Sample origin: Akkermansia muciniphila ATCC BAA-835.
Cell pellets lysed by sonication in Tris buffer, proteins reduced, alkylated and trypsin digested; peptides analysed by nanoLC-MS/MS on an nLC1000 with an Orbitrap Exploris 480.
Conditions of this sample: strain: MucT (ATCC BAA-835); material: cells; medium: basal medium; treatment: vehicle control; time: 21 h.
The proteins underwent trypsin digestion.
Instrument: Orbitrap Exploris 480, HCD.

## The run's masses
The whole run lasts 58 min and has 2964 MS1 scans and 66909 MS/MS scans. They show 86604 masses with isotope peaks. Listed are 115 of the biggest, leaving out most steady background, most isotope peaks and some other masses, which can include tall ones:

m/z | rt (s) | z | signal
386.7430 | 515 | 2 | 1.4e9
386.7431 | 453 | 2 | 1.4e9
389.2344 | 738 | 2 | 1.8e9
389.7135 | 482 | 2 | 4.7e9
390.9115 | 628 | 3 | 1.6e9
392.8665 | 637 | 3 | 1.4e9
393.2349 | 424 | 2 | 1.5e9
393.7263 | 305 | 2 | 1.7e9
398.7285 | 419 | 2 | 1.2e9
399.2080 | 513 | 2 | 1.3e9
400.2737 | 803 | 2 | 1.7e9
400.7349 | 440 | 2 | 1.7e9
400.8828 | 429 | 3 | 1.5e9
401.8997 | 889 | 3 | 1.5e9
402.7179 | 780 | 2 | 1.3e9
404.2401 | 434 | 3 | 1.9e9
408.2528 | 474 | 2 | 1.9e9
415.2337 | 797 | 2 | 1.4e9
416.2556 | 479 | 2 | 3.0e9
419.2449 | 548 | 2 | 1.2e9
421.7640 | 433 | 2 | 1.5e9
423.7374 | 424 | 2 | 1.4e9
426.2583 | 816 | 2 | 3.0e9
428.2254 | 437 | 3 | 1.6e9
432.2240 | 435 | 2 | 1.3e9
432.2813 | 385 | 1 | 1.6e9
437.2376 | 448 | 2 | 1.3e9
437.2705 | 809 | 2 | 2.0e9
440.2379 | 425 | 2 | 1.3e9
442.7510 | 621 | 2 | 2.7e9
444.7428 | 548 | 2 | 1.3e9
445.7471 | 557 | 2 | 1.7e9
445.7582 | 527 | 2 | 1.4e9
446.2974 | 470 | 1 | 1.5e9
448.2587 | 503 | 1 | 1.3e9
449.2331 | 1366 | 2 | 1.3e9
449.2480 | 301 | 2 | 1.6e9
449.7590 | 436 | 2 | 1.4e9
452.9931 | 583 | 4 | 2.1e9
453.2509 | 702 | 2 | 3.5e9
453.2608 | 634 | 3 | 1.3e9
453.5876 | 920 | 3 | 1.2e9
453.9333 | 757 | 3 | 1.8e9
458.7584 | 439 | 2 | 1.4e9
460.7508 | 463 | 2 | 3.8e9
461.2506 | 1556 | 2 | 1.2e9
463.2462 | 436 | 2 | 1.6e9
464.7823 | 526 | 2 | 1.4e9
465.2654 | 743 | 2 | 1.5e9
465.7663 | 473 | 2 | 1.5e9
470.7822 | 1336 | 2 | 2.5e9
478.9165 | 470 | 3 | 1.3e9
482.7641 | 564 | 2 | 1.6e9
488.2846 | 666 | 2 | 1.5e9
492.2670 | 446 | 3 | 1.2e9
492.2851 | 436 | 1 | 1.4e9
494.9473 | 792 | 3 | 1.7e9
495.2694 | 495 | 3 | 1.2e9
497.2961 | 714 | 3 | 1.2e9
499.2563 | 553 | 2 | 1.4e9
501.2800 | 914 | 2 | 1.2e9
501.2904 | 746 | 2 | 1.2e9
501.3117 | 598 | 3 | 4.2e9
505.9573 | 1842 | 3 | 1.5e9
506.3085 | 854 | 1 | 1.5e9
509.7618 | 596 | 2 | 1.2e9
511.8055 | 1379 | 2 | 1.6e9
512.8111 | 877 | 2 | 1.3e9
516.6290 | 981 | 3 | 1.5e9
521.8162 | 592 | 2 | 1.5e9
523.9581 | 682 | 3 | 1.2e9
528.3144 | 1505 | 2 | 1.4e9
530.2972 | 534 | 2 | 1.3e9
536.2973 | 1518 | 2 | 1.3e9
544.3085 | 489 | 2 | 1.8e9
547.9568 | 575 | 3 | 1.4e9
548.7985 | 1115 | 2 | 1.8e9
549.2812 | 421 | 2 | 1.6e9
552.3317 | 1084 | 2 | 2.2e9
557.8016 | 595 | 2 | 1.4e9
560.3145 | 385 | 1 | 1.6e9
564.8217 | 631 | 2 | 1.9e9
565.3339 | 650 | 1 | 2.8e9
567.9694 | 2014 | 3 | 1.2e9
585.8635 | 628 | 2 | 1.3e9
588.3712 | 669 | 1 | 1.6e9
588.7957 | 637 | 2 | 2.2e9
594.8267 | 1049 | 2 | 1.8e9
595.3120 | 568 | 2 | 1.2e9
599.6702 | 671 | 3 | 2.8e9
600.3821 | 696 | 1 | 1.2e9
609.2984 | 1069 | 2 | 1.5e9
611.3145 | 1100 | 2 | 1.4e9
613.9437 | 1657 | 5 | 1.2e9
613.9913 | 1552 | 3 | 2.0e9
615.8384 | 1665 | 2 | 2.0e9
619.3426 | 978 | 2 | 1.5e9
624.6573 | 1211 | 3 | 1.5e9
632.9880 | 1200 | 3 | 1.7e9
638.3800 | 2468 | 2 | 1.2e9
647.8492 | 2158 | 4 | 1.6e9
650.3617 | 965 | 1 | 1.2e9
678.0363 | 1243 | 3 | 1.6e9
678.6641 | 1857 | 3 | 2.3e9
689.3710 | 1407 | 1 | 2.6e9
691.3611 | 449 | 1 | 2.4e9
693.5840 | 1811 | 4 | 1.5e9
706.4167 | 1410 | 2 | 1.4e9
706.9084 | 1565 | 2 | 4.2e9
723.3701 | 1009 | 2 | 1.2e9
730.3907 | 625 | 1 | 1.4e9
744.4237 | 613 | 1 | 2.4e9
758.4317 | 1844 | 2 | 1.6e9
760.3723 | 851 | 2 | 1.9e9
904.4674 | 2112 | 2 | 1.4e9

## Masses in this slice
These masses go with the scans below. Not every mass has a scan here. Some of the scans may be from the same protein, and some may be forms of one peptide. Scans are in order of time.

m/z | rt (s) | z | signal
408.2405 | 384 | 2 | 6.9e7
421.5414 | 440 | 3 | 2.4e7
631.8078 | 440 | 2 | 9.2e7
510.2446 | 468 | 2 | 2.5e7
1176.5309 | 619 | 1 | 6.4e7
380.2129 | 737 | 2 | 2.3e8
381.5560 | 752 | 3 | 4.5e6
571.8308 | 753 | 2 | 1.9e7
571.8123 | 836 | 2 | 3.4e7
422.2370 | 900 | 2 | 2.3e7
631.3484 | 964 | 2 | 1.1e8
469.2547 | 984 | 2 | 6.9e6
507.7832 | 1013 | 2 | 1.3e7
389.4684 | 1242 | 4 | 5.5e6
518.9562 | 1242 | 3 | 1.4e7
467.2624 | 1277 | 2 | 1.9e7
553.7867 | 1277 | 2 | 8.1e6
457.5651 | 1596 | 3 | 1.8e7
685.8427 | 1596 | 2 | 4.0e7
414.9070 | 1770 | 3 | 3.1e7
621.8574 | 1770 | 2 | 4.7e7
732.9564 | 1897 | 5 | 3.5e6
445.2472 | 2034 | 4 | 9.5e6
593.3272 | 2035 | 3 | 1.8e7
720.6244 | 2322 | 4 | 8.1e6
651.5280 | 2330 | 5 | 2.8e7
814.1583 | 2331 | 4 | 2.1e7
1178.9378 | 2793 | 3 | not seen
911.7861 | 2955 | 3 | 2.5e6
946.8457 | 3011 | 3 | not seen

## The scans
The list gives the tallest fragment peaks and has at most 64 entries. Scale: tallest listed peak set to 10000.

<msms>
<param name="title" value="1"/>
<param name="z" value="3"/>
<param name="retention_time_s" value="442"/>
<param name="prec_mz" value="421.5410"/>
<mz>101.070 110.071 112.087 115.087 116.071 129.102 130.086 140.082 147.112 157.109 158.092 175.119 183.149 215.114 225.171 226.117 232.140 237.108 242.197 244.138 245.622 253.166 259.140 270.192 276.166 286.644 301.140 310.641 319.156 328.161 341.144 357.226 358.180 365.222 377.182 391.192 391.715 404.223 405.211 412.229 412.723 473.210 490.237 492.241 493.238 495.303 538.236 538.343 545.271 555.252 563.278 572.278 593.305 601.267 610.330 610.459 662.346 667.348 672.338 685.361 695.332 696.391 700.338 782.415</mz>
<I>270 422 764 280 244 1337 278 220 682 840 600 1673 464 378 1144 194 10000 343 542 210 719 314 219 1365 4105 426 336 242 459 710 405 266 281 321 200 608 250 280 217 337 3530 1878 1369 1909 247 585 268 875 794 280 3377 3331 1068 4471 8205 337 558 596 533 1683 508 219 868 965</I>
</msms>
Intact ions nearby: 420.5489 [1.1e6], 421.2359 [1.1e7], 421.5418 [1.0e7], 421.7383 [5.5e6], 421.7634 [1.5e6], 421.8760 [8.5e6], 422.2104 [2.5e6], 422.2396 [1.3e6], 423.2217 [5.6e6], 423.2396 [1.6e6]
Leading candidate: SRNDQVATDTR
Match confidence: 99%
Fragment assignments:
ion	m/z
b5	601.27
y2	276.17
y5	563.28
y4	492.24
b4	473.21
y1	175.12
b6	700.34
y1-H2O	157.11
y5-H2O	545.27
imm. R-NH3	112.09
y3	391.19
y1-NH3	158.09
y6	662.35
a6	672.34
b4++	237.11
b5++	301.14
b3	358.18
imm. Q	101.07
y2-NH3	259.14
b2	244.14
b7-H2O++	377.18
Another precursor seems to contribute: RIPQDGR/2 at m/z 421.24, with y2 232.14, b2 270.19, b4 495.30, y5 572.28, b5 610.33, b6 667.35, y6 685.36

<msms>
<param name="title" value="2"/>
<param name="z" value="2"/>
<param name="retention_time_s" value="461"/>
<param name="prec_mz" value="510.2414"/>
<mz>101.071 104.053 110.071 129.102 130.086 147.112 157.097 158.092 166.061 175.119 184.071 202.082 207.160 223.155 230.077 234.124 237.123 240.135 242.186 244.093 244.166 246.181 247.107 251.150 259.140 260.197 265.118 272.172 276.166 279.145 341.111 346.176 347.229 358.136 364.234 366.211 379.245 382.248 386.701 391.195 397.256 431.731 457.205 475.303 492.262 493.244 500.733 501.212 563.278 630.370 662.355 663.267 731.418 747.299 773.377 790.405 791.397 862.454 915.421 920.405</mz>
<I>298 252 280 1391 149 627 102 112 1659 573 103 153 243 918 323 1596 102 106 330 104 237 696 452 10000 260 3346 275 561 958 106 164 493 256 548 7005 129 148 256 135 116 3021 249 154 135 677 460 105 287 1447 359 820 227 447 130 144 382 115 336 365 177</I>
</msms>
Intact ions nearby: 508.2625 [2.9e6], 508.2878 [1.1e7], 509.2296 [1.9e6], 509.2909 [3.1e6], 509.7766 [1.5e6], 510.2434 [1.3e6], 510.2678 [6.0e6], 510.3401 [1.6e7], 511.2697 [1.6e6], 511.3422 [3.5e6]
Compared with scan 1, this peptide measures about 243.13 Da lighter. The peaks in common include that scan's y1, y2, y3 and y5. Moved by the same mass: that scan's b4 to 230.08 (b2 here), b5 to 358.14 (b3 here), b6 to 457.21 (b4 here).
Leading candidate: NDQVATDTR
Match confidence: 90%
Fragment assignments:
ion	m/z
y5	563.28
y2	276.17
y1	175.12
b3	358.14
y7	790.41
b2	230.08
imm. Q	101.07
y2-NH3	259.14
b3-NH3	341.11
b4	457.21
a2	202.08
y7-NH3	773.38
y7-H2O++	386.70
y3	391.20
y1-NH3	158.09

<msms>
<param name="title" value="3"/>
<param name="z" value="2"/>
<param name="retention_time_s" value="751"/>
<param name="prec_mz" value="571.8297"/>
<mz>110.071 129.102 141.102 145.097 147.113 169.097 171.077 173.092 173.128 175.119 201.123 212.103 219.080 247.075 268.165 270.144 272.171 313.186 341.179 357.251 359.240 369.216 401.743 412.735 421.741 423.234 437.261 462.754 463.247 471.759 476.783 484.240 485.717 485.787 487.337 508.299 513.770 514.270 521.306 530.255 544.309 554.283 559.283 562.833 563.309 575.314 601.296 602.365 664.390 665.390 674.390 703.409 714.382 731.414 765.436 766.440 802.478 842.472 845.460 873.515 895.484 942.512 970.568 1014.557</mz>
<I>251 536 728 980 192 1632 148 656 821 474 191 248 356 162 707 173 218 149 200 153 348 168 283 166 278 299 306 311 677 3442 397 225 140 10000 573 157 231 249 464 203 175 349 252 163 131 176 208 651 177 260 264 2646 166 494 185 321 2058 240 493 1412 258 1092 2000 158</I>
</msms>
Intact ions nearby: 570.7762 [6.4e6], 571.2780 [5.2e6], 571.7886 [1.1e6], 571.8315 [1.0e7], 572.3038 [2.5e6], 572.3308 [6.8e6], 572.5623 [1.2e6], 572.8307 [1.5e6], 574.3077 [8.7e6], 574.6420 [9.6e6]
Leading candidate: TAPAVTDAIRK
Match confidence: 99%
Fragment assignments:
ion	m/z
y9++	485.79
y6	703.41
y7	802.48
y9	970.57
internal-AP	169.10
y8	873.52
a2	145.10
internal-VT-CO	173.13
internal-AP-CO	141.10
internal-PAV	268.17
b2	173.09
y5	602.37
y4	487.34
y1-H2O	129.10
y10++	521.31
y9-H2O++	476.78
y8++	437.26
y7++	401.74
internal-PAVTD	484.24
b4	341.18
y1	147.11
internal-VT	201.12
b3	270.14
a4	313.19

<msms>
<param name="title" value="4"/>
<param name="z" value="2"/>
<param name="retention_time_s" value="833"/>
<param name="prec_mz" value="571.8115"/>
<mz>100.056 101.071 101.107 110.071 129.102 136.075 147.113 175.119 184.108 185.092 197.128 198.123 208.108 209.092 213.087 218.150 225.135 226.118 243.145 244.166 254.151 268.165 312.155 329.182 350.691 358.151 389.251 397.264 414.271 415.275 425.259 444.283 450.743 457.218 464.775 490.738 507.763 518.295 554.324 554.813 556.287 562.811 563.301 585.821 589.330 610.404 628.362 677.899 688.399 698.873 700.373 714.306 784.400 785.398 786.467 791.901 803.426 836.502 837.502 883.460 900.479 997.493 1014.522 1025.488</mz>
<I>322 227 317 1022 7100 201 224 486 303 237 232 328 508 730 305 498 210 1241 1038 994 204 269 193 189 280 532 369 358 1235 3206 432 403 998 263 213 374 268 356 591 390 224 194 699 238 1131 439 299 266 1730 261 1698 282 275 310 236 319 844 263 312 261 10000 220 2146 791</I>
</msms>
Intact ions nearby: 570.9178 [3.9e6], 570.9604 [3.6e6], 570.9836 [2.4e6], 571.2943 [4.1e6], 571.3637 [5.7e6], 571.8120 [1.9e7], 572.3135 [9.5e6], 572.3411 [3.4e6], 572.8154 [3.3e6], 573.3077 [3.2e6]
Leading candidate: KNPDVAELTR
Match confidence: 99%
Fragment assignments:
ion	m/z
y8	900.48
y9	1014.52
y6	688.40
b2-NH3	226.12
y5	589.33
b2	243.15
y8++	450.74
y7	803.43
precursor-NH3++	563.30
y1	175.12
y3	389.25
y4	518.30
a1	101.11
internal-PD	213.09
y9++	507.76
y8-NH3	883.46
internal-PD-CO	185.09
y9-NH3	997.49
b2-H2O	225.14
precursor-H2O++	562.81
internal-PDV	312.16

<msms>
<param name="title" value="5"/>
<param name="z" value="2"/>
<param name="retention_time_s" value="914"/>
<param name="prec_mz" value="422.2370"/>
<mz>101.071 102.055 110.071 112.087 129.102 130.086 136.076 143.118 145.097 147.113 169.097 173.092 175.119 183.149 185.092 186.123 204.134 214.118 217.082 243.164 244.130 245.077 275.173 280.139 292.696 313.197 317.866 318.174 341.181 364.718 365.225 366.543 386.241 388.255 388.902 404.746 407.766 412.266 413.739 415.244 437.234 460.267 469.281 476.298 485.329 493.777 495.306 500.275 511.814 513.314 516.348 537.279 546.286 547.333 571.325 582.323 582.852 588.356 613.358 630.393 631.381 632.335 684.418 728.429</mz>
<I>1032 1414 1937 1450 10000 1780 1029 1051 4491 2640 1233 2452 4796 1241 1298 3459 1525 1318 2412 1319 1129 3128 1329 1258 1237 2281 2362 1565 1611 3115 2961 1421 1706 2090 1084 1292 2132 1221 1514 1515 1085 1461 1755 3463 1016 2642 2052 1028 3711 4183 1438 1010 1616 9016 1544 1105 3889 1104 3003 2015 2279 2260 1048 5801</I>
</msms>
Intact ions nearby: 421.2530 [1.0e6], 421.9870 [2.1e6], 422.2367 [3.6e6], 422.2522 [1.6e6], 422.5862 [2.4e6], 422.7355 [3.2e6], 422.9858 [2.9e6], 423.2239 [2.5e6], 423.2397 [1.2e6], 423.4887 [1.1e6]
Leading candidate: KGDKPNGK
Match confidence: 90%
Fragment assignments:
ion	m/z
y1-H2O	129.10
b2	186.12
y1	147.11
y1-NH3	130.09
y3	318.17
y2	204.13
b2-NH3	169.10
Another precursor seems to contribute: GVRVTVDETPDKIGAK/4 at m/z 421.99, with y3 275.17, b3 313.20, y4 388.26, b4 412.27, b5 513.31, y5 516.35, y6 631.38, y7 728.43

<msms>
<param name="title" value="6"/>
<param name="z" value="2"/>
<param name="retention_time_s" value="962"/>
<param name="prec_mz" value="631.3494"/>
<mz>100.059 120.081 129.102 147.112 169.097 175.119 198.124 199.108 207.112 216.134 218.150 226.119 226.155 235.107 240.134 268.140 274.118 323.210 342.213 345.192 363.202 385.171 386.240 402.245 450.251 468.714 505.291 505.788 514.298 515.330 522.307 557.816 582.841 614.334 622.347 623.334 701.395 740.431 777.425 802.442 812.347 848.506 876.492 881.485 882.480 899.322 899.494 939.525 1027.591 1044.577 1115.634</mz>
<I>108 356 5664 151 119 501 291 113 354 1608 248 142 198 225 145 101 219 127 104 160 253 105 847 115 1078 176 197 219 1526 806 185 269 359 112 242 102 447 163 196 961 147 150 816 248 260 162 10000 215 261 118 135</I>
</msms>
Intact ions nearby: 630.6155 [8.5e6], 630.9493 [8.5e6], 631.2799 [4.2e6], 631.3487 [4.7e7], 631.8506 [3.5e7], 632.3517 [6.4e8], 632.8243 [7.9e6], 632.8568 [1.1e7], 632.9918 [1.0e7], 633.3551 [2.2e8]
Leading candidate: FSKPTADLVQR
Match confidence: 99%
Fragment assignments:
ion	m/z
y8	899.49
internal-SK	216.13
y9++	514.30
y8++	450.25
y7	802.44
y4	515.33
y1	175.12
y6	701.40
imm. F	120.08
a2	207.11
internal-SK-H2O	198.12
y10++	557.82
y9	1027.59
b3	363.20
y8-H2O	881.49
precursor-H2O++	622.35
b2	235.11
y9-NH3++	505.79
internal-KP	226.16
y9-H2O++	505.29
b3-H2O	345.19
y3	402.25
internal-PT	199.11
b6-H2O	614.33
internal-PTAD	385.17

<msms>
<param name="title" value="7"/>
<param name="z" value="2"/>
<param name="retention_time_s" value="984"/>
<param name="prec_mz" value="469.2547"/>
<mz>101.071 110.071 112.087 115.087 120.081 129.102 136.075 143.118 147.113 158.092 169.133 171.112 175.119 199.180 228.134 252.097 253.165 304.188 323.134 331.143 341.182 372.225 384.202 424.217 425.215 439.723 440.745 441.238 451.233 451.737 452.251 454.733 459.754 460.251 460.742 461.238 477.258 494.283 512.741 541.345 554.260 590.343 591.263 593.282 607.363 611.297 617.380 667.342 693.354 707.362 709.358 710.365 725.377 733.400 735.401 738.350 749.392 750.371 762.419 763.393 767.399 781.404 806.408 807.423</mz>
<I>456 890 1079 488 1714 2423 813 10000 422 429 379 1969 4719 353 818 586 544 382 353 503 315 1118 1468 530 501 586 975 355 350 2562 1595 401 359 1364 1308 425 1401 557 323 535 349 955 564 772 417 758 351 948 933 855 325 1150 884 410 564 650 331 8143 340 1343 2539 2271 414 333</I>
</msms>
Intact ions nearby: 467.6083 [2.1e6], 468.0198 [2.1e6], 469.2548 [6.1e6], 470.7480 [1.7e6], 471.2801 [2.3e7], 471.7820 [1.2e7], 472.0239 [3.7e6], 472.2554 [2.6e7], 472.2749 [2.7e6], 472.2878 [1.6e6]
Leading candidate: GIGCLYRR
Match confidence: 99%
Fragment assignments:
ion	m/z
a2	143.12
y6-NH3	750.37
y1	175.12
y6	767.40
b2	171.11
y6++	384.20
y3-NH3	477.26
precursor-H2O++	460.25
b7	763.39
precursor-NH3++	460.74
imm. R-NH3	112.09
y7++	440.75
y4-NH3	590.34
y5-NH3	693.35
b3	228.13
imm. Y	136.08
a7	735.40
y3	494.28
b4	331.14
y1-NH3	158.09
y4	607.36
y4++	304.19

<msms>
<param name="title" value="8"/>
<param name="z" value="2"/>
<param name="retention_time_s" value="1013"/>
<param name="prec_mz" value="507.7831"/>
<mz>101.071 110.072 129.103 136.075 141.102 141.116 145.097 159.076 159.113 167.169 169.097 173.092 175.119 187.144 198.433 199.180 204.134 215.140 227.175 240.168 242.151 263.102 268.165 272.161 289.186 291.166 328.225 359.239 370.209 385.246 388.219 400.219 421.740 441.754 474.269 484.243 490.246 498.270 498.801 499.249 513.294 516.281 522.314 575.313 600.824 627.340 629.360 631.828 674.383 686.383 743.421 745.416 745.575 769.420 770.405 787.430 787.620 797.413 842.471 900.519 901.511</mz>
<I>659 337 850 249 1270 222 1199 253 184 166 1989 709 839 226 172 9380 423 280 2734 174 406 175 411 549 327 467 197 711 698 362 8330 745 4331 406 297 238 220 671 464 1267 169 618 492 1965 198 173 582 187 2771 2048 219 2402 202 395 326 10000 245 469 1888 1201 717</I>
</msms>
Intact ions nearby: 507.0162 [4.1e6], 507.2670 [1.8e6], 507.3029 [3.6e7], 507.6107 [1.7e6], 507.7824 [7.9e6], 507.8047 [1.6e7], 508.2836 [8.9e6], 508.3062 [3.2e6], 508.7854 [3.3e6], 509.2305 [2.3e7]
Relative to scan 3, the neutral mass is about 128.09 Da lighter. Recurring here: that scan's b2. Moved by the same mass: scan 3's y4 to 359.24 (y3 here), y5 to 474.27 (y4 here), y6 to 575.31 (y5 here), y7 to 674.38 (y6 here), y8 to 745.42 (y7 here).
Leading candidate: TAPAVTDAIR
Match confidence: 99%
Fragment assignments:
ion	m/z
y8++	421.74
y6	674.38
y7	745.42
y5	575.31
y8	842.47
a2	145.10
y1	175.12
y3	359.24
b2	173.09
internal-AVT	272.16
internal-PAV	268.17
a3	242.15
y4	474.27
internal-PAVTD	484.24
Another precursor seems to contribute: IITGLQPSGK/2 at m/z 507.30, with y2 204.13, b2 227.18, y3 291.17, b3 328.23, b4 385.25, y4 388.22, y5 516.28, y6 629.36, y7 686.38, y8 787.43, y9 900.52

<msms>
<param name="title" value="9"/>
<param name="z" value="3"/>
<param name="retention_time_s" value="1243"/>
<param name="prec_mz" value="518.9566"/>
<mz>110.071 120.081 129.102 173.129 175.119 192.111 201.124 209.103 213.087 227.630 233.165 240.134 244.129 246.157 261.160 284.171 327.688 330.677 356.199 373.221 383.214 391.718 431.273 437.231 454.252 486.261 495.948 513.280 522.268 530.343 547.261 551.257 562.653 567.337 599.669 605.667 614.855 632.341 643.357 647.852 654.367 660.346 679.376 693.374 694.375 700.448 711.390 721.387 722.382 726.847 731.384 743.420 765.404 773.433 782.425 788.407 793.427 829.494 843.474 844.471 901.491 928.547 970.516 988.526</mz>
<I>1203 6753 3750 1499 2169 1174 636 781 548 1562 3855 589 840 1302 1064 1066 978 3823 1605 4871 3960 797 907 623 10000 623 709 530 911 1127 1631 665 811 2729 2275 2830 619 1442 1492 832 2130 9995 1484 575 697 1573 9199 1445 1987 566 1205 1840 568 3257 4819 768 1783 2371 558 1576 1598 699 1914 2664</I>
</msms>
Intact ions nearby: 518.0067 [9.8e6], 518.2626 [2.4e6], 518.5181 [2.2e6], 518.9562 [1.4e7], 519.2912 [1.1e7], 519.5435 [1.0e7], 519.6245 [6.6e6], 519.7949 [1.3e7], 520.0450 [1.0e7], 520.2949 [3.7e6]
Leading candidate: LFRQDIAGSIAHAR
Match confidence: 99%
Fragment assignments:
ion	m/z
y4	454.25
b5	660.35
y7	711.39
imm. F	120.08
y8	782.43
y3	383.21
a2	233.17
b5++	330.68
b6	773.43
y5	567.34
b9	988.53
y1	175.12
y6	654.37
b9-H2O	970.52
internal-FRQD	547.26
y7++	356.20
b8	901.49
b7	844.47
y4++	227.63
internal-SI-CO	173.13
y13++	721.39
y2	246.16
imm. H	110.07
y3++	192.11
y5++	284.17
b2	261.16
y6++	327.69
y12++	647.85
y8++	391.72
internal-AH	209.10
internal-SI	201.12
y4-NH3	437.23
y7-H2O	693.37
y8-NH3	765.40
precursor-NH3+++	513.28

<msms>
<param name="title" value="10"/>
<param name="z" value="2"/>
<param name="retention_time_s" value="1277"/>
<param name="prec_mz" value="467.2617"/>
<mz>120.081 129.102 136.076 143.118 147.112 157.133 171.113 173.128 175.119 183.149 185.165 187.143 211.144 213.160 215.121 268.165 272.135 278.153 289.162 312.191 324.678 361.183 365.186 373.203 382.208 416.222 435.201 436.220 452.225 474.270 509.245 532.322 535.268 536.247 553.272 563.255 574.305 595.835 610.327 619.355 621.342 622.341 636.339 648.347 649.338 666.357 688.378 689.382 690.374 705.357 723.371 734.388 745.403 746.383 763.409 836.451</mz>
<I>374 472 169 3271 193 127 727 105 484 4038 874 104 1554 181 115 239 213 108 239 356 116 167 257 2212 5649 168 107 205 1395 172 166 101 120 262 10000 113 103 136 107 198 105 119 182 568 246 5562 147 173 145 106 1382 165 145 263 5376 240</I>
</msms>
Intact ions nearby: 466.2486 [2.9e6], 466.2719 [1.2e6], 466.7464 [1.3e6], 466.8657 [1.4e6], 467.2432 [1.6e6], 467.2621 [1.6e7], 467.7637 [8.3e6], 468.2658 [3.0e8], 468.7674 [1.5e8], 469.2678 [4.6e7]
Leading candidate: GLPLTYNR
Match confidence: 99%
Fragment assignments:
ion	m/z
y4	553.27
y6++	382.21
y5	666.36
y6	763.41
internal-LP-CO	183.15
a2	143.12
y6-H2O++	373.20
internal-LP	211.14
y3	452.23
b2	171.11
y5-H2O	648.35
y1	175.12
internal-PLT	312.19
y6-NH3	746.38
y4-NH3	536.25
b3	268.17
y2	289.16
y2-NH3	272.14
imm. Y	136.08
y6-H2O	745.40
y4-H2O	535.27
y5-H2O++	324.68
y3-NH3	435.20

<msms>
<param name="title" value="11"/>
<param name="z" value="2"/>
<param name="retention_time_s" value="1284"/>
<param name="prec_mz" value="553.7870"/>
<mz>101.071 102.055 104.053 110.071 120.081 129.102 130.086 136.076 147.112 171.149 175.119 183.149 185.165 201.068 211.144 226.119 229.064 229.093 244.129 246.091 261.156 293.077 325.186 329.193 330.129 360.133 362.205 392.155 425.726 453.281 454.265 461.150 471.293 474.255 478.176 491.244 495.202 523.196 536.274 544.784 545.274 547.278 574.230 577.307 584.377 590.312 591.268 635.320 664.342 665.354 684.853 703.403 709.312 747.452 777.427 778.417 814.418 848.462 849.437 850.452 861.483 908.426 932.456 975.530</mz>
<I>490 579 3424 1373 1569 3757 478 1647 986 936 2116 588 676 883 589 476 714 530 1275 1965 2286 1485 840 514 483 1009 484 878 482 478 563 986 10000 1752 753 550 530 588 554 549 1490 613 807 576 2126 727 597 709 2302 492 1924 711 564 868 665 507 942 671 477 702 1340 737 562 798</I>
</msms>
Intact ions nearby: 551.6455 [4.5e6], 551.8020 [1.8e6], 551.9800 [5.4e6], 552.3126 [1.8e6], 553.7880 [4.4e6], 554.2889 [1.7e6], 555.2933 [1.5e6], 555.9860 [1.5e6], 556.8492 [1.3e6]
Leading candidate: MNNYIPLNK
Match confidence: 75%
Other candidates: MNNYIPINK 20%
These differ only by I and L, which have the same mass.
Fragment assignments (top candidate):
ion	m/z
y4	471.29
y1-H2O	129.10
imm. M	104.05
y2	261.16
y5	584.38
b2	246.09
imm. Y	136.08
precursor-NH3++	545.27
y7	861.48
y2-NH3	244.13
b3	360.13
y1	147.11
internal-NNY	392.16
internal-PLN	325.19
y8	975.53
b2-NH3	229.06
internal-IP	211.14
internal-IP-CO	183.15
b4	523.20
y4-NH3	454.27
precursor-H2O++	544.78
internal-NN	229.09
a4	495.20
y4-H2O	453.28
y1-NH3	130.09

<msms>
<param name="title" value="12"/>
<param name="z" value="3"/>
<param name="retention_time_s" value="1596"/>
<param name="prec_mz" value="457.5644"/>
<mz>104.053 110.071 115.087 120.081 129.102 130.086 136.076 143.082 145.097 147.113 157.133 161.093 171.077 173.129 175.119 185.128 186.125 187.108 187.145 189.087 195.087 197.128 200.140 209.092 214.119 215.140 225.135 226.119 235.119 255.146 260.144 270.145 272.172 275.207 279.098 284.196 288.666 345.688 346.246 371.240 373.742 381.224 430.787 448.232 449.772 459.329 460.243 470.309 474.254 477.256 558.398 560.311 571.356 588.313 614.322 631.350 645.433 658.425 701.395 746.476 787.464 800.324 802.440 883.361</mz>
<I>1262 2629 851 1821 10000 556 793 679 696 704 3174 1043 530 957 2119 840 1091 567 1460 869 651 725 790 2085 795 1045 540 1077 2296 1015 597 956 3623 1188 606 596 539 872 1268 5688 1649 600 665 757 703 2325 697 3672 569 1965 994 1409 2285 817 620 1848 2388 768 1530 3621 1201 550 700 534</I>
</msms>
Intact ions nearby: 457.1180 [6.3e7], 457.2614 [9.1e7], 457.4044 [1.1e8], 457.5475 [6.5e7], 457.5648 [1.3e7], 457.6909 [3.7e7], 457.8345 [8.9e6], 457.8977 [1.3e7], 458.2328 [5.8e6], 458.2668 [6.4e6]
Leading candidate: MKYDFDTVVPR
Match confidence: 98%
Fragment assignments:
ion	m/z
y3	371.24
y4	470.31
y2	272.17
y5	571.36
y1	175.12
imm. F	120.08
imm. M	104.05
y3++	186.13
y2-NH3	255.15
imm. Y	136.08
b2	260.14
b6	800.32
b7-H2O	883.36

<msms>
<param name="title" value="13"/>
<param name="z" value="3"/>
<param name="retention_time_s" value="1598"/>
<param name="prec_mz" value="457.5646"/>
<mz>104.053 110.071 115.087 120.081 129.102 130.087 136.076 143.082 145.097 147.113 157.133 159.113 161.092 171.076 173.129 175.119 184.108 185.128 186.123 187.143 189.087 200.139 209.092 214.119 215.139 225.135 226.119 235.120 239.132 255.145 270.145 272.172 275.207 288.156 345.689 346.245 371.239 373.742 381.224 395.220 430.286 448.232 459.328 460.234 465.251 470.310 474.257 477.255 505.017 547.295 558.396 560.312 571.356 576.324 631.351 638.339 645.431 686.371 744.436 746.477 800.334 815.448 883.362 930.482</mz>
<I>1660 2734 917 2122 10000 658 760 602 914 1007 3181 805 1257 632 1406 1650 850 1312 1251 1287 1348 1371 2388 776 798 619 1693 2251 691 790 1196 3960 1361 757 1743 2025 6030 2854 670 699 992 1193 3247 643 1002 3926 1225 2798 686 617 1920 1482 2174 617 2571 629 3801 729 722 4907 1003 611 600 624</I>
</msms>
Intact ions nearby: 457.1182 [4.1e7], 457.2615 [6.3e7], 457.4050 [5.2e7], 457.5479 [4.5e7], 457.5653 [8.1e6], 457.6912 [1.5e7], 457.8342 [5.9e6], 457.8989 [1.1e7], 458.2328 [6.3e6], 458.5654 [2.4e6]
The same precursor as scan 12 and at about the same time. Recurring here: that scan's b6, y1, y2, y3, y3++, y4 and y5.
Leading candidate: MKYDFDTVVPR
Match confidence: 98%
Fragment assignments:
ion	m/z
y3	371.24
y2	272.17
y4	470.31
y5	571.36
imm. F	120.08
imm. M	104.05
y1	175.12
y3++	186.12
b6	800.33
y2-NH3	255.15
imm. Y	136.08
y7-H2O	815.45
b7-H2O	883.36

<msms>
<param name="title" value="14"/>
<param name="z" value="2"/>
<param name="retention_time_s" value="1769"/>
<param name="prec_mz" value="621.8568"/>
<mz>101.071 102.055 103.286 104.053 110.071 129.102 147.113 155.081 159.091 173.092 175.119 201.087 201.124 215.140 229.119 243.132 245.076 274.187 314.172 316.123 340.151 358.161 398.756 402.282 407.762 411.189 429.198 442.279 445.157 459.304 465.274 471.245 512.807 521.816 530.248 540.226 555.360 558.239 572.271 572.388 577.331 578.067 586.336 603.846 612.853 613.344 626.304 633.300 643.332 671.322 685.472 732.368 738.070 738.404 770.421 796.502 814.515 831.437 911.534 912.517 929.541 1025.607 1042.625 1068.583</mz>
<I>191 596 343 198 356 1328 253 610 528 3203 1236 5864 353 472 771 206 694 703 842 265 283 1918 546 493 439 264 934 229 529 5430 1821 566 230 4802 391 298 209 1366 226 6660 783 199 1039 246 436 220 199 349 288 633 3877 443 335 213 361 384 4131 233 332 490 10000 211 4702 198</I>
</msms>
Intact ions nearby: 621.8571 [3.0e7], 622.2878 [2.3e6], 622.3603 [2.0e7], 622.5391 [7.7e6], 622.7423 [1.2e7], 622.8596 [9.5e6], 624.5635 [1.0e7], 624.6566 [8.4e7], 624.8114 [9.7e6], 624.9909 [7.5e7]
Leading candidate: AEIDEILGKVR
Match confidence: 99%
Fragment assignments:
ion	m/z
y8	929.54
y5	572.39
b2	201.09
y4	459.30
y9++	521.82
y9	1042.63
y7	814.52
y6	685.47
a2	173.09
internal-EID	358.16
y8++	465.27
b5	558.24
y1	175.12
y10++	586.34
b4	429.20
b3	314.17
y10-H2O++	577.33
internal-ID	229.12
y2	274.19
internal-DE	245.08
b6	671.32
imm. E	102.06
internal-IDEI	471.25
y7-H2O++	398.76
y3	402.28
y8-NH3	912.52
internal-EI-CO	215.14
y7++	407.76
precursor-H2O++	612.85
a5	530.25
y7-H2O	796.50
internal-ID-CO	201.12
y8-H2O	911.53
b5-H2O	540.23
a6	643.33
internal-EID-H2O	340.15
b4-H2O	411.19
y9-H2O++	512.81
y4-NH3	442.28
precursor-NH3++	613.34
y9-NH3	1025.61
y5-NH3	555.36
internal-EI	243.13
b10	1068.58

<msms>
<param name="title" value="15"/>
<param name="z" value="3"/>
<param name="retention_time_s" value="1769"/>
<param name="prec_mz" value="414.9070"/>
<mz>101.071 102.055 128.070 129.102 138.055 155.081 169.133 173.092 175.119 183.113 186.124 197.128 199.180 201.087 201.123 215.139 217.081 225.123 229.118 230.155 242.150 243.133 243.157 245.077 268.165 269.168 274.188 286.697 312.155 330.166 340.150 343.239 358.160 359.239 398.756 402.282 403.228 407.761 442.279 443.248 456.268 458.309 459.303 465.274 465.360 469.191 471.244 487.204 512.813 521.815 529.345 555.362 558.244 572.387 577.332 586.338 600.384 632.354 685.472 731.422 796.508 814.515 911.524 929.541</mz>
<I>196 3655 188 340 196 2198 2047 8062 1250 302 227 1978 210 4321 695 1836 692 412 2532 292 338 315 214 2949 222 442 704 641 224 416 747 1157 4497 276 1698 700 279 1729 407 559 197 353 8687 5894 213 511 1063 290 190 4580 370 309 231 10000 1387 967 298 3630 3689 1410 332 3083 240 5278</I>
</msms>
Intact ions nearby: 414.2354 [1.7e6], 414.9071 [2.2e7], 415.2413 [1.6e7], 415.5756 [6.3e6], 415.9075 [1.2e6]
Same neutral mass as scan 14, at another charge and at about the same time. Shared peaks include that scan's y5, y6, y7, y7++, y8, y8++, y9++ and y10++.
Leading candidate: AEIDEILGKVR
Match confidence: 99%
Fragment assignments:
ion	m/z
y5	572.39
y4	459.30
a2	173.09
y8++	465.27
y8	929.54
y9++	521.82
internal-EID	358.16
b2	201.09
y6	685.47
imm. E	102.06
y7	814.52
internal-DE	245.08
internal-ID	229.12
internal-EI-CO	215.14
y7++	407.76
y7-H2O++	398.76
y10-H2O++	577.33
y1	175.12
y6++	343.24
internal-IDEI	471.24
y10++	586.34
internal-EID-H2O	340.15
y2	274.19
y3	402.28
internal-ID-CO	201.12
internal-DE-CO	217.08
y5++	286.70
internal-EI-H2O	225.12
y4-NH3	442.28
y7-H2O	796.51
internal-EI	243.13
y5-NH3	555.36
y4++	230.16
internal-EIDE	487.20
y8-H2O	911.52
b5	558.24
internal-GK	186.12
y8-H2O++	456.27
y9-H2O++	512.81

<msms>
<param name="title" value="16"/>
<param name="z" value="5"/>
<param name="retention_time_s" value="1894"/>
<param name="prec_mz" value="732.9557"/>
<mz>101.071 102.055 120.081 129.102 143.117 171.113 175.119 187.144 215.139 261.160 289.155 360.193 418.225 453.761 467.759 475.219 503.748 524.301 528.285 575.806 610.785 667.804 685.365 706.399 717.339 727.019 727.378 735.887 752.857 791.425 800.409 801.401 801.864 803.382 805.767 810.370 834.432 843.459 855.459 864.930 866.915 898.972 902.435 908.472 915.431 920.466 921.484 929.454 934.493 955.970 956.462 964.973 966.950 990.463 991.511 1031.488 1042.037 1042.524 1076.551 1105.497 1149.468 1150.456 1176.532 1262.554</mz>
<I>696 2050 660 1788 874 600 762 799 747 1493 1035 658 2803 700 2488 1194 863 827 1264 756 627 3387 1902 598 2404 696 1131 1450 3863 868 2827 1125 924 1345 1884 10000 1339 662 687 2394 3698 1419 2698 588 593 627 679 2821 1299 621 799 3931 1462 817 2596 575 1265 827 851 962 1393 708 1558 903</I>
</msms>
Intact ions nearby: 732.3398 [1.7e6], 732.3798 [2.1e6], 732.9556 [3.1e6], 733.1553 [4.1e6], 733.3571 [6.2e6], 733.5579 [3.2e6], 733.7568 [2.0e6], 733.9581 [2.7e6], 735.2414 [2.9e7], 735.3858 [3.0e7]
Leading candidate: TGGYRDALKNPPVTEEEAIDAVNEMNRYQSHR
Match confidence: 90%
Fragment assignments:
ion	m/z
y13++	810.37
b18++	964.97
y12++	752.86
y14++	866.92
y10++	667.80
b15++	800.41
b17++	929.45
y15++	902.44
y11++	717.34
b16++	864.93
imm. E	102.06
b13++	685.37
y16++	966.95
b14++	735.89
b14-NH3++	727.38
y13-NH3++	801.86
internal-AV-CO	143.12
b10	1076.55
b18-NH3++	956.46
y1	175.12
imm. Q	101.07
y9++	610.79
b18-H2O++	955.97
internal-AV	171.11

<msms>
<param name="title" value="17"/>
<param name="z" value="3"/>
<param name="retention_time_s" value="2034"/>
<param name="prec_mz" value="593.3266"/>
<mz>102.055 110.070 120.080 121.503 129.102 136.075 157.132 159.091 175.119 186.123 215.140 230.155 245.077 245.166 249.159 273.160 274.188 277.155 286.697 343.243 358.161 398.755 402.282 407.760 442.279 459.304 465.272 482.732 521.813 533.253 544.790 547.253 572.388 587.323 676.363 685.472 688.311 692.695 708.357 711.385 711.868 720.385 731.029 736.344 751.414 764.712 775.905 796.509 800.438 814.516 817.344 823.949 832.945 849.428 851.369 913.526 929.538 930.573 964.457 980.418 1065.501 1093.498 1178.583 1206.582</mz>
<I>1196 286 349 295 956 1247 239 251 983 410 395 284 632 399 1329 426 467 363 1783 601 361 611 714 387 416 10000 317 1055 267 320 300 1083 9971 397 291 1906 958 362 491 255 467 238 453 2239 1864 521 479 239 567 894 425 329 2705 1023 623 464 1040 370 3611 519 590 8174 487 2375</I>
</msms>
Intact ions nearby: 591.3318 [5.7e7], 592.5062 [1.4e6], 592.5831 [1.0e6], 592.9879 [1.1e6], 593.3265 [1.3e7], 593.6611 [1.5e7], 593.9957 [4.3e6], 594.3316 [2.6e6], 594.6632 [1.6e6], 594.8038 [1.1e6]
Compared with scan 15, this peptide measures about 535.26 Da heavier. Recurring here: scan 15's y5++, y6, y6++, y7, y7++, y8, y8++ and y9++. Shifted by that mass: scan 15's b2 to 736.34 (b6 here), b5 to 1093.50 (b9 here).
Leading candidate: LYCRAEIDEILGKVR
Match confidence: 99%
Fragment assignments:
ion	m/z
y4	459.30
y5	572.39
b9	1093.50
b8	964.46
y14++	832.95
b10	1206.58
b6	736.34
y6	685.47
y13++	751.41
y5++	286.70
a2	249.16
imm. Y	136.08
imm. E	102.06
b9++	547.25
b8++	482.73
y8	929.54
b7	849.43
y1	175.12
y7	814.52
y3	402.28
internal-DE	245.08
y7-H2O++	398.76
y6++	343.24
a9	1065.50
a10	1178.58
y2	274.19
y4-NH3	442.28
internal-GK	186.12
precursor-H2O+++	587.32
y7++	407.76
b2	277.16
internal-EID	358.16
y8++	465.27
y4++	230.16
y9++	521.81
y7-H2O	796.51

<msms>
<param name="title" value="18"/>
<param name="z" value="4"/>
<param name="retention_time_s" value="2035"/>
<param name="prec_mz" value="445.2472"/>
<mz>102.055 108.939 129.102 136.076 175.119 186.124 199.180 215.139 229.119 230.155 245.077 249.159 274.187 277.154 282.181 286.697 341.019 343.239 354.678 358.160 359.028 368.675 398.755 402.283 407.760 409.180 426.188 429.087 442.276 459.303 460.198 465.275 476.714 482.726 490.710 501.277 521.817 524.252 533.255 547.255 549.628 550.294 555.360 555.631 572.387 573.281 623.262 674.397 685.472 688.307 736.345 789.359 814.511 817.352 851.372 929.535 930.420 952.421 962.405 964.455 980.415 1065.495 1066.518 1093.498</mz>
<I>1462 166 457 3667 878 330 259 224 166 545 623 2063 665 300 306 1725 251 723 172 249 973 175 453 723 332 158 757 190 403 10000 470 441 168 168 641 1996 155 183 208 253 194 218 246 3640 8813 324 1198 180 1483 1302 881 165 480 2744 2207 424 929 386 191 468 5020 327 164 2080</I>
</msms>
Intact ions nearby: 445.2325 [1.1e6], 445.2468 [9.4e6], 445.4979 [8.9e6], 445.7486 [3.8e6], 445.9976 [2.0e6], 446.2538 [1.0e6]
Same neutral mass as scan 17, at another charge and at about the same time. The peaks in common include that scan's y5++, y6, y6++, y7, y7++, y8, y8++ and y9++.
Leading candidate: LYCRAEIDEILGKVR
Match confidence: 99%
Fragment assignments:
ion	m/z
y4	459.30
y5	572.39
imm. Y	136.08
y14+++	555.63
b9	1093.50
a2	249.16
y13+++	501.28
y5++	286.70
y6	685.47
imm. E	102.06
b6	736.35
y1	175.12
y6++	343.24
y3	402.28
y2	274.19
internal-DE	245.08
y4++	230.16
y7	814.51
internal-CRAE	460.20
b8	964.46
y7-H2O++	398.76
y8++	465.28
y8	929.54
y4-NH3	442.28
y7++	407.76
internal-GK	186.12
b2	277.15
b9++	547.26
internal-EID	358.16
y5-NH3	555.36
b6++	368.68
b8++	482.73
internal-ID	229.12
y9++	521.82

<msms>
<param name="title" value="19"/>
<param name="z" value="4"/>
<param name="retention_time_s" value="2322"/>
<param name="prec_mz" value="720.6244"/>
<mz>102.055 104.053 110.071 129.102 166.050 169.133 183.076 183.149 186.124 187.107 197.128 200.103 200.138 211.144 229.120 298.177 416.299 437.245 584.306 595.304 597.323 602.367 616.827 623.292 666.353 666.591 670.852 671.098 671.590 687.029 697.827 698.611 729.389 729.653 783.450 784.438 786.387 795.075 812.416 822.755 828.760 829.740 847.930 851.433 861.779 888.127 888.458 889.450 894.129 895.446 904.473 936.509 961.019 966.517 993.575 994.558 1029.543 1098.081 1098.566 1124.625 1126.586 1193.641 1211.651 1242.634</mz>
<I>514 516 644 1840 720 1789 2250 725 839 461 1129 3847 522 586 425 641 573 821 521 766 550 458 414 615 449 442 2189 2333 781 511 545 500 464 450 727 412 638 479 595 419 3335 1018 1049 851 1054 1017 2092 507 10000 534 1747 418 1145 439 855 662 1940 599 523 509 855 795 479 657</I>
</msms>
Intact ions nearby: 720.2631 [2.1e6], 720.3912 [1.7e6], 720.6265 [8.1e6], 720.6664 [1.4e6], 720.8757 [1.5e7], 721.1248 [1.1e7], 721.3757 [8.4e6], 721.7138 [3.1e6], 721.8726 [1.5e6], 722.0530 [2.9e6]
Leading candidate: AQPVTMGHHLLAYVEMLDRDADRLK
Match confidence: 99%
Fragment assignments:
ion	m/z
y23+++	894.13
b2	200.10
y21+++	828.76
y23++++ isotope	671.10
b2-NH3	183.08
y23++++	670.85
y17++	1029.54
y1-H2O	129.10
internal-PV-CO	169.13
y15++	904.47
y16++	961.02
internal-PV	197.13
y22+++	861.78
y14++	847.93
y19++	1126.59
y7++	437.25
y21++	1242.63
imm. H	110.07
internal-PVT	298.18
y18++	1098.08
y13++	812.42
y3	416.30
y3-NH3++	200.14
b11-H2O++	584.31
imm. M	104.05
imm. E	102.06
y20+++	795.08
y5	602.37
internal-VE	229.12
y10++	616.83

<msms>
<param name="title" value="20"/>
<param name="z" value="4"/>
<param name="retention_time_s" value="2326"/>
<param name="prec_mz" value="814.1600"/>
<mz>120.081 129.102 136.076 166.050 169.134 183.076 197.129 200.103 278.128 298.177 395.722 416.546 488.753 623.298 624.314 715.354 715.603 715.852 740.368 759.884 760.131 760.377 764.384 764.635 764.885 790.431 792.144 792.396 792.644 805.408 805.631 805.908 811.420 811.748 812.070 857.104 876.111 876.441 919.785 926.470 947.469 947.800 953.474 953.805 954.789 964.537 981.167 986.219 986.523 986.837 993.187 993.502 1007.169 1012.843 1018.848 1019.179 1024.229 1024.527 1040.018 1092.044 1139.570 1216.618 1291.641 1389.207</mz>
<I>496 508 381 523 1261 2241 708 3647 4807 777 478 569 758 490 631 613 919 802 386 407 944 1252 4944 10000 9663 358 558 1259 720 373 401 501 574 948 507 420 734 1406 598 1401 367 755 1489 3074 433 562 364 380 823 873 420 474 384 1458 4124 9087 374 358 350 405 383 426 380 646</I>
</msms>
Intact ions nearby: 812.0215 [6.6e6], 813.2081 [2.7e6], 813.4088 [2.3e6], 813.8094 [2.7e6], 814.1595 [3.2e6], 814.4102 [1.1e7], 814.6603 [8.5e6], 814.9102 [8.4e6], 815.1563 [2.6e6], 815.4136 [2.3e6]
Against scan 19, the neutral mass is about 374.14 Da heavier. Shared peaks include that scan's b2. Moved by the same mass, divided by the ion's charge: that scan's y3 to 790.43 (y6 here), y7++ to 624.31 (y10++ here), y17++ to 1216.62 (y20++ here), y20+++ to 919.79 (y23+++ here), y21+++ to 953.47 (y24+++ here).
Leading candidate: AQPVTMGHHLLAYVEMLDRDADRLKDCR
Match confidence: 90%
Fragment assignments:
ion	m/z
y26++++ isotope	764.64
y26++++ 2nd isotope	764.89
y26+++ isotope	1019.18
y26++++	764.38
y2	278.13
y26+++	1018.85
b2	200.10
y24+++ isotope	953.81
b2-NH3	183.08
y24+++	953.47
y22+++ isotope	876.44
y20+++ isotope	811.75
internal-PVT	298.18
y8++	488.75
y22+++	876.11
y10++	624.31
y23+++	919.79
y20+++	811.42
y10+++	416.55
internal-PVTMGH	623.30
y6++	395.72
y20++	1216.62
y21+++	857.10
b14++	759.88
b20++	1139.57
imm. Y	136.08
y6	790.43

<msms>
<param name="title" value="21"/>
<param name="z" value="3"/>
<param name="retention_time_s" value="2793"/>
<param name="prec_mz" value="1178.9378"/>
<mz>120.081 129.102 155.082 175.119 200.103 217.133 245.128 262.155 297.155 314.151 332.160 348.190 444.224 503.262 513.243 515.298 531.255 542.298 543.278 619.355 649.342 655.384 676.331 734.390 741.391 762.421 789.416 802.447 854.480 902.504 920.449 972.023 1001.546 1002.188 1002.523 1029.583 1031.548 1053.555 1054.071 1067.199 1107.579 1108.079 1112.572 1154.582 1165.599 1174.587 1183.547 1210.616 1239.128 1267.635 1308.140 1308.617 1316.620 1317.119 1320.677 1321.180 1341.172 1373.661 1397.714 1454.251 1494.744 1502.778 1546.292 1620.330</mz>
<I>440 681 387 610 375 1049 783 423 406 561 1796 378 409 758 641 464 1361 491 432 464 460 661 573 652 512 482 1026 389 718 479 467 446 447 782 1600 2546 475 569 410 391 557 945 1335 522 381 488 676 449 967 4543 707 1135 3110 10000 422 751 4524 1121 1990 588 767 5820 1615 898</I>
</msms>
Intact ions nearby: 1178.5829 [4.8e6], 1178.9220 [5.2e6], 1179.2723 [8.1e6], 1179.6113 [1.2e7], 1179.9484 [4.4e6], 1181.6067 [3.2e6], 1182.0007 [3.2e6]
Leading candidate: AGAPFSPLLFGGGQEYGLRSGTENVPGIIGFGAAAR
Match confidence: 90%
Fragment assignments:
ion	m/z
y30++	1502.78
y26++	1267.64
y27++	1341.17
y11	1029.58
y28++	1397.71
internal-PFS	332.16
y31++	1546.29
b6	531.26
y33+++	1112.57
internal-PF-CO	217.13
y25++	1239.13
internal-PF	245.13
a6	503.26
b9	854.48
internal-PFSPLL	655.38
b6-H2O	513.24
y1	175.12
y29++	1454.25
y21++	1053.56
internal-PFS-H2O	314.15
b8	741.39
internal-PFSPL	542.30
y8	762.42
y11++	515.30
y7	649.34
y24++	1210.62
b10	1001.55
y20++	972.02
imm. F	120.08
b5	444.22
b4	297.16
internal-PG	155.08
b3	200.10
Another precursor seems to contribute: VFTAQELIPGLSMYNGDTYSAQKVADDVTMIR/3 at m/z 1178.59, with b3 348.19, y5 619.36, b6 676.33, b7 789.42, y8 920.45

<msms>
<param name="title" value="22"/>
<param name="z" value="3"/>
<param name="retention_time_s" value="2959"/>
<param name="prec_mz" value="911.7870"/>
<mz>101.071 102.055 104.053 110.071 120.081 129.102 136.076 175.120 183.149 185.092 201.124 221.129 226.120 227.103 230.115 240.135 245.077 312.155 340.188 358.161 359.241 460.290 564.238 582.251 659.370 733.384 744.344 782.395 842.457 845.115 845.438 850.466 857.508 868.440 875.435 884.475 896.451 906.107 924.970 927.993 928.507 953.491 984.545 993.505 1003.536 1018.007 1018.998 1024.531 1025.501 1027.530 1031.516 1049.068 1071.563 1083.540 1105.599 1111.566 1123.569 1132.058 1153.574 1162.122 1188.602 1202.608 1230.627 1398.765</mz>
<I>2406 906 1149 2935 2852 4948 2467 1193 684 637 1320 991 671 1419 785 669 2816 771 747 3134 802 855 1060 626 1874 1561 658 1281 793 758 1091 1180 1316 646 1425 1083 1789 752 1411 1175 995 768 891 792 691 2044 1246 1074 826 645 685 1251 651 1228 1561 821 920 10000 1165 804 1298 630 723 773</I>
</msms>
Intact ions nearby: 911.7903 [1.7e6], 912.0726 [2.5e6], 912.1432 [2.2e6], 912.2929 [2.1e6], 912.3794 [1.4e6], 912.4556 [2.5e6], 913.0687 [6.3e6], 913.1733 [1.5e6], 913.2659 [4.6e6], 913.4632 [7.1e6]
Leading candidate: EDILPMWVADMDFRTAPAVTDAIR
Match confidence: 98%
Fragment assignments:
ion	m/z
y20++	1132.06
b3	358.16
imm. F	120.08
b2	245.08
y18++	1018.01
y12++	659.37
y16++	875.44
y17++	924.97
y21++	1188.60
y14++	782.40
y19++	1083.54
y1	175.12
imm. M	104.05
a1	102.06
y3	359.24
precursor-NH3+++	906.11
internal-APA	240.14

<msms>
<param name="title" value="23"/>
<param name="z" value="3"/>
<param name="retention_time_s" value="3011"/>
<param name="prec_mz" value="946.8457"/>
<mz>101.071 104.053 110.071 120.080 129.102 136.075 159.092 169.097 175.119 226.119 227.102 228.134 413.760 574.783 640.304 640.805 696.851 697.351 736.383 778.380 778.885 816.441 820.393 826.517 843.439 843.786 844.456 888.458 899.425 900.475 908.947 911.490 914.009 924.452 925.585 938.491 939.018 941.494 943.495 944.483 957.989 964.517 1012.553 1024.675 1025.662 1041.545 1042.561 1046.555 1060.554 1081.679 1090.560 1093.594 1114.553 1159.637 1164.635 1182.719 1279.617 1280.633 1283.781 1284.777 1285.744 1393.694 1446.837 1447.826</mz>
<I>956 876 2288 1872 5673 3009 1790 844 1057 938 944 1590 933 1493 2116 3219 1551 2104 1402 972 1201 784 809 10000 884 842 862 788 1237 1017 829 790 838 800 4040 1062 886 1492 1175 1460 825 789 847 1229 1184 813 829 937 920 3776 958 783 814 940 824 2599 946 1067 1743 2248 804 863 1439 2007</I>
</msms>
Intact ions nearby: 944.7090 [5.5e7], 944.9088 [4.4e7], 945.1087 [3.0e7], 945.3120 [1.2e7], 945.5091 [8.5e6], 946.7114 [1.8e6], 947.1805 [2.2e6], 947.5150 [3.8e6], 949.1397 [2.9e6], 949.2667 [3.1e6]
Leading candidate: HGWKINPEWMIYTTGVVPALSAVIR
Match confidence: 90%
Fragment assignments:
ion	m/z
y8	826.52
y9	925.59
y11	1081.68
b10++ isotope	640.81
imm. Y	136.08
y12	1182.72
imm. H	110.07
y13 isotope	1284.78
b10++	640.30
b11++ isotope	697.35
imm. W	159.09
y13	1283.78
internal-IN	228.13
b11++	696.85
b9++	574.78
b8-H2O	944.48
y14	1446.84
b6	736.38
b15-NH3++	899.43
b12++ isotope	778.89
y1	175.12
b12++	778.38
b10	1279.62
internal-PE	227.10
y8++	413.76
y17++	939.02
imm. M	104.05
internal-PA	169.10
b13-NH3++	820.39

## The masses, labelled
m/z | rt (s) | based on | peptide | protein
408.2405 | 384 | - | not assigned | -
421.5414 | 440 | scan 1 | SRNDQVATDTR | argH
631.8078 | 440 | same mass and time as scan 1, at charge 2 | SRNDQVATDTR | argH
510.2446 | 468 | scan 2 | NDQVATDTR | argH
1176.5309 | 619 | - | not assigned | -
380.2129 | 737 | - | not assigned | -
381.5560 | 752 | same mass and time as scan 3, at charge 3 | TAPAVTDAIRK | cysteine-S-conjugate beta-lyase (B2UN05)
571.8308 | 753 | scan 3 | TAPAVTDAIRK | cysteine-S-conjugate beta-lyase (B2UN05)
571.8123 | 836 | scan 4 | KNPDVAELTR | argH
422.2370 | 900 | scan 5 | KGDKPNGK | a variant or close relative of PA14 domain-containing protein (B2UQW1)
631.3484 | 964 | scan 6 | FSKPTADLVQR | argH
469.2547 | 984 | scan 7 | GIGCLYRR | cysteine desulfurase (B2UNT8)
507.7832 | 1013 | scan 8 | TAPAVTDAIR | cysteine-S-conjugate beta-lyase (B2UN05)
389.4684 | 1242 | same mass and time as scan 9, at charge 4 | LFRQDIAGSIAHAR | argH
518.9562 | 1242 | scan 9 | LFRQDIAGSIAHAR | argH
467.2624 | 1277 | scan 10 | GLPLTYNR | argH
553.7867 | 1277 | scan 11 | MNNYIPLNK (I or L uncertain) | PA14 domain-containing protein (B2UQW1)
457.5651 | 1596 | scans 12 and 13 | MKYDFDTVVPR | cysteine-S-conjugate beta-lyase (B2UN05)
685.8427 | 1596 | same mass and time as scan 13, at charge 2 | MKYDFDTVVPR | cysteine-S-conjugate beta-lyase (B2UN05)
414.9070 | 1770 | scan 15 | AEIDEILGKVR | argH
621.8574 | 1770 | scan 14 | AEIDEILGKVR | argH
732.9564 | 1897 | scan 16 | TGGYRDALKNPPVTEEEAIDAVNEMNRYQSHR | PA14 domain-containing protein (B2UQW1)
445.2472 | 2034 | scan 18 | LYCRAEIDEILGKVR | argH
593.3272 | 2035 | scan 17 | LYCRAEIDEILGKVR | argH
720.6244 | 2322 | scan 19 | AQPVTMGHHLLAYVEMLDRDADRLK | argH
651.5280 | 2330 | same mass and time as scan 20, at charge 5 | AQPVTMGHHLLAYVEMLDRDADRLKDCR | argH
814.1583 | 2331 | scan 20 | AQPVTMGHHLLAYVEMLDRDADRLKDCR | argH
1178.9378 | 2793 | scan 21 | AGAPFSPLLFGGGQEYGLRSGTENVPGIIGFGAAAR | cysteine desulfurase (B2UNT8)
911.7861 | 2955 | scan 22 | EDILPMWVADMDFRTAPAVTDAIR | cysteine-S-conjugate beta-lyase (B2UN05)
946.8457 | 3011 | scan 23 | HGWKINPEWMIYTTGVVPALSAVIR | cysteine-S-conjugate beta-lyase (B2UN05)

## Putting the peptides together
- Scans 1, 2, 4, 6, 9, 10, 14, 15, 17, 18, 19 and 20: 10 peptides of Argininosuccinate lyase (argH, B2UQD9). These scans cover residues 9-19, 30-43, 108-133, 160-187, 284-293 and 312-319 of its 458 residues.
- Scans 3, 8, 12, 13, 22 and 23: 5 peptides of cysteine-S-conjugate beta-lyase (Amuc_1798, B2UN05). These scans cover residues 1-11, 25-49 and 77-101 of its 401 residues.
- Scans 5, 11 and 16: 3 peptides of PA14 domain-containing protein (Amuc_1020, B2UQW1) or of its close relatives.
- Scans 7 and 21: 2 peptides of cysteine desulfurase (Amuc_0470, B2UNT8). These scans cover residues 199-242 of its 384 residues.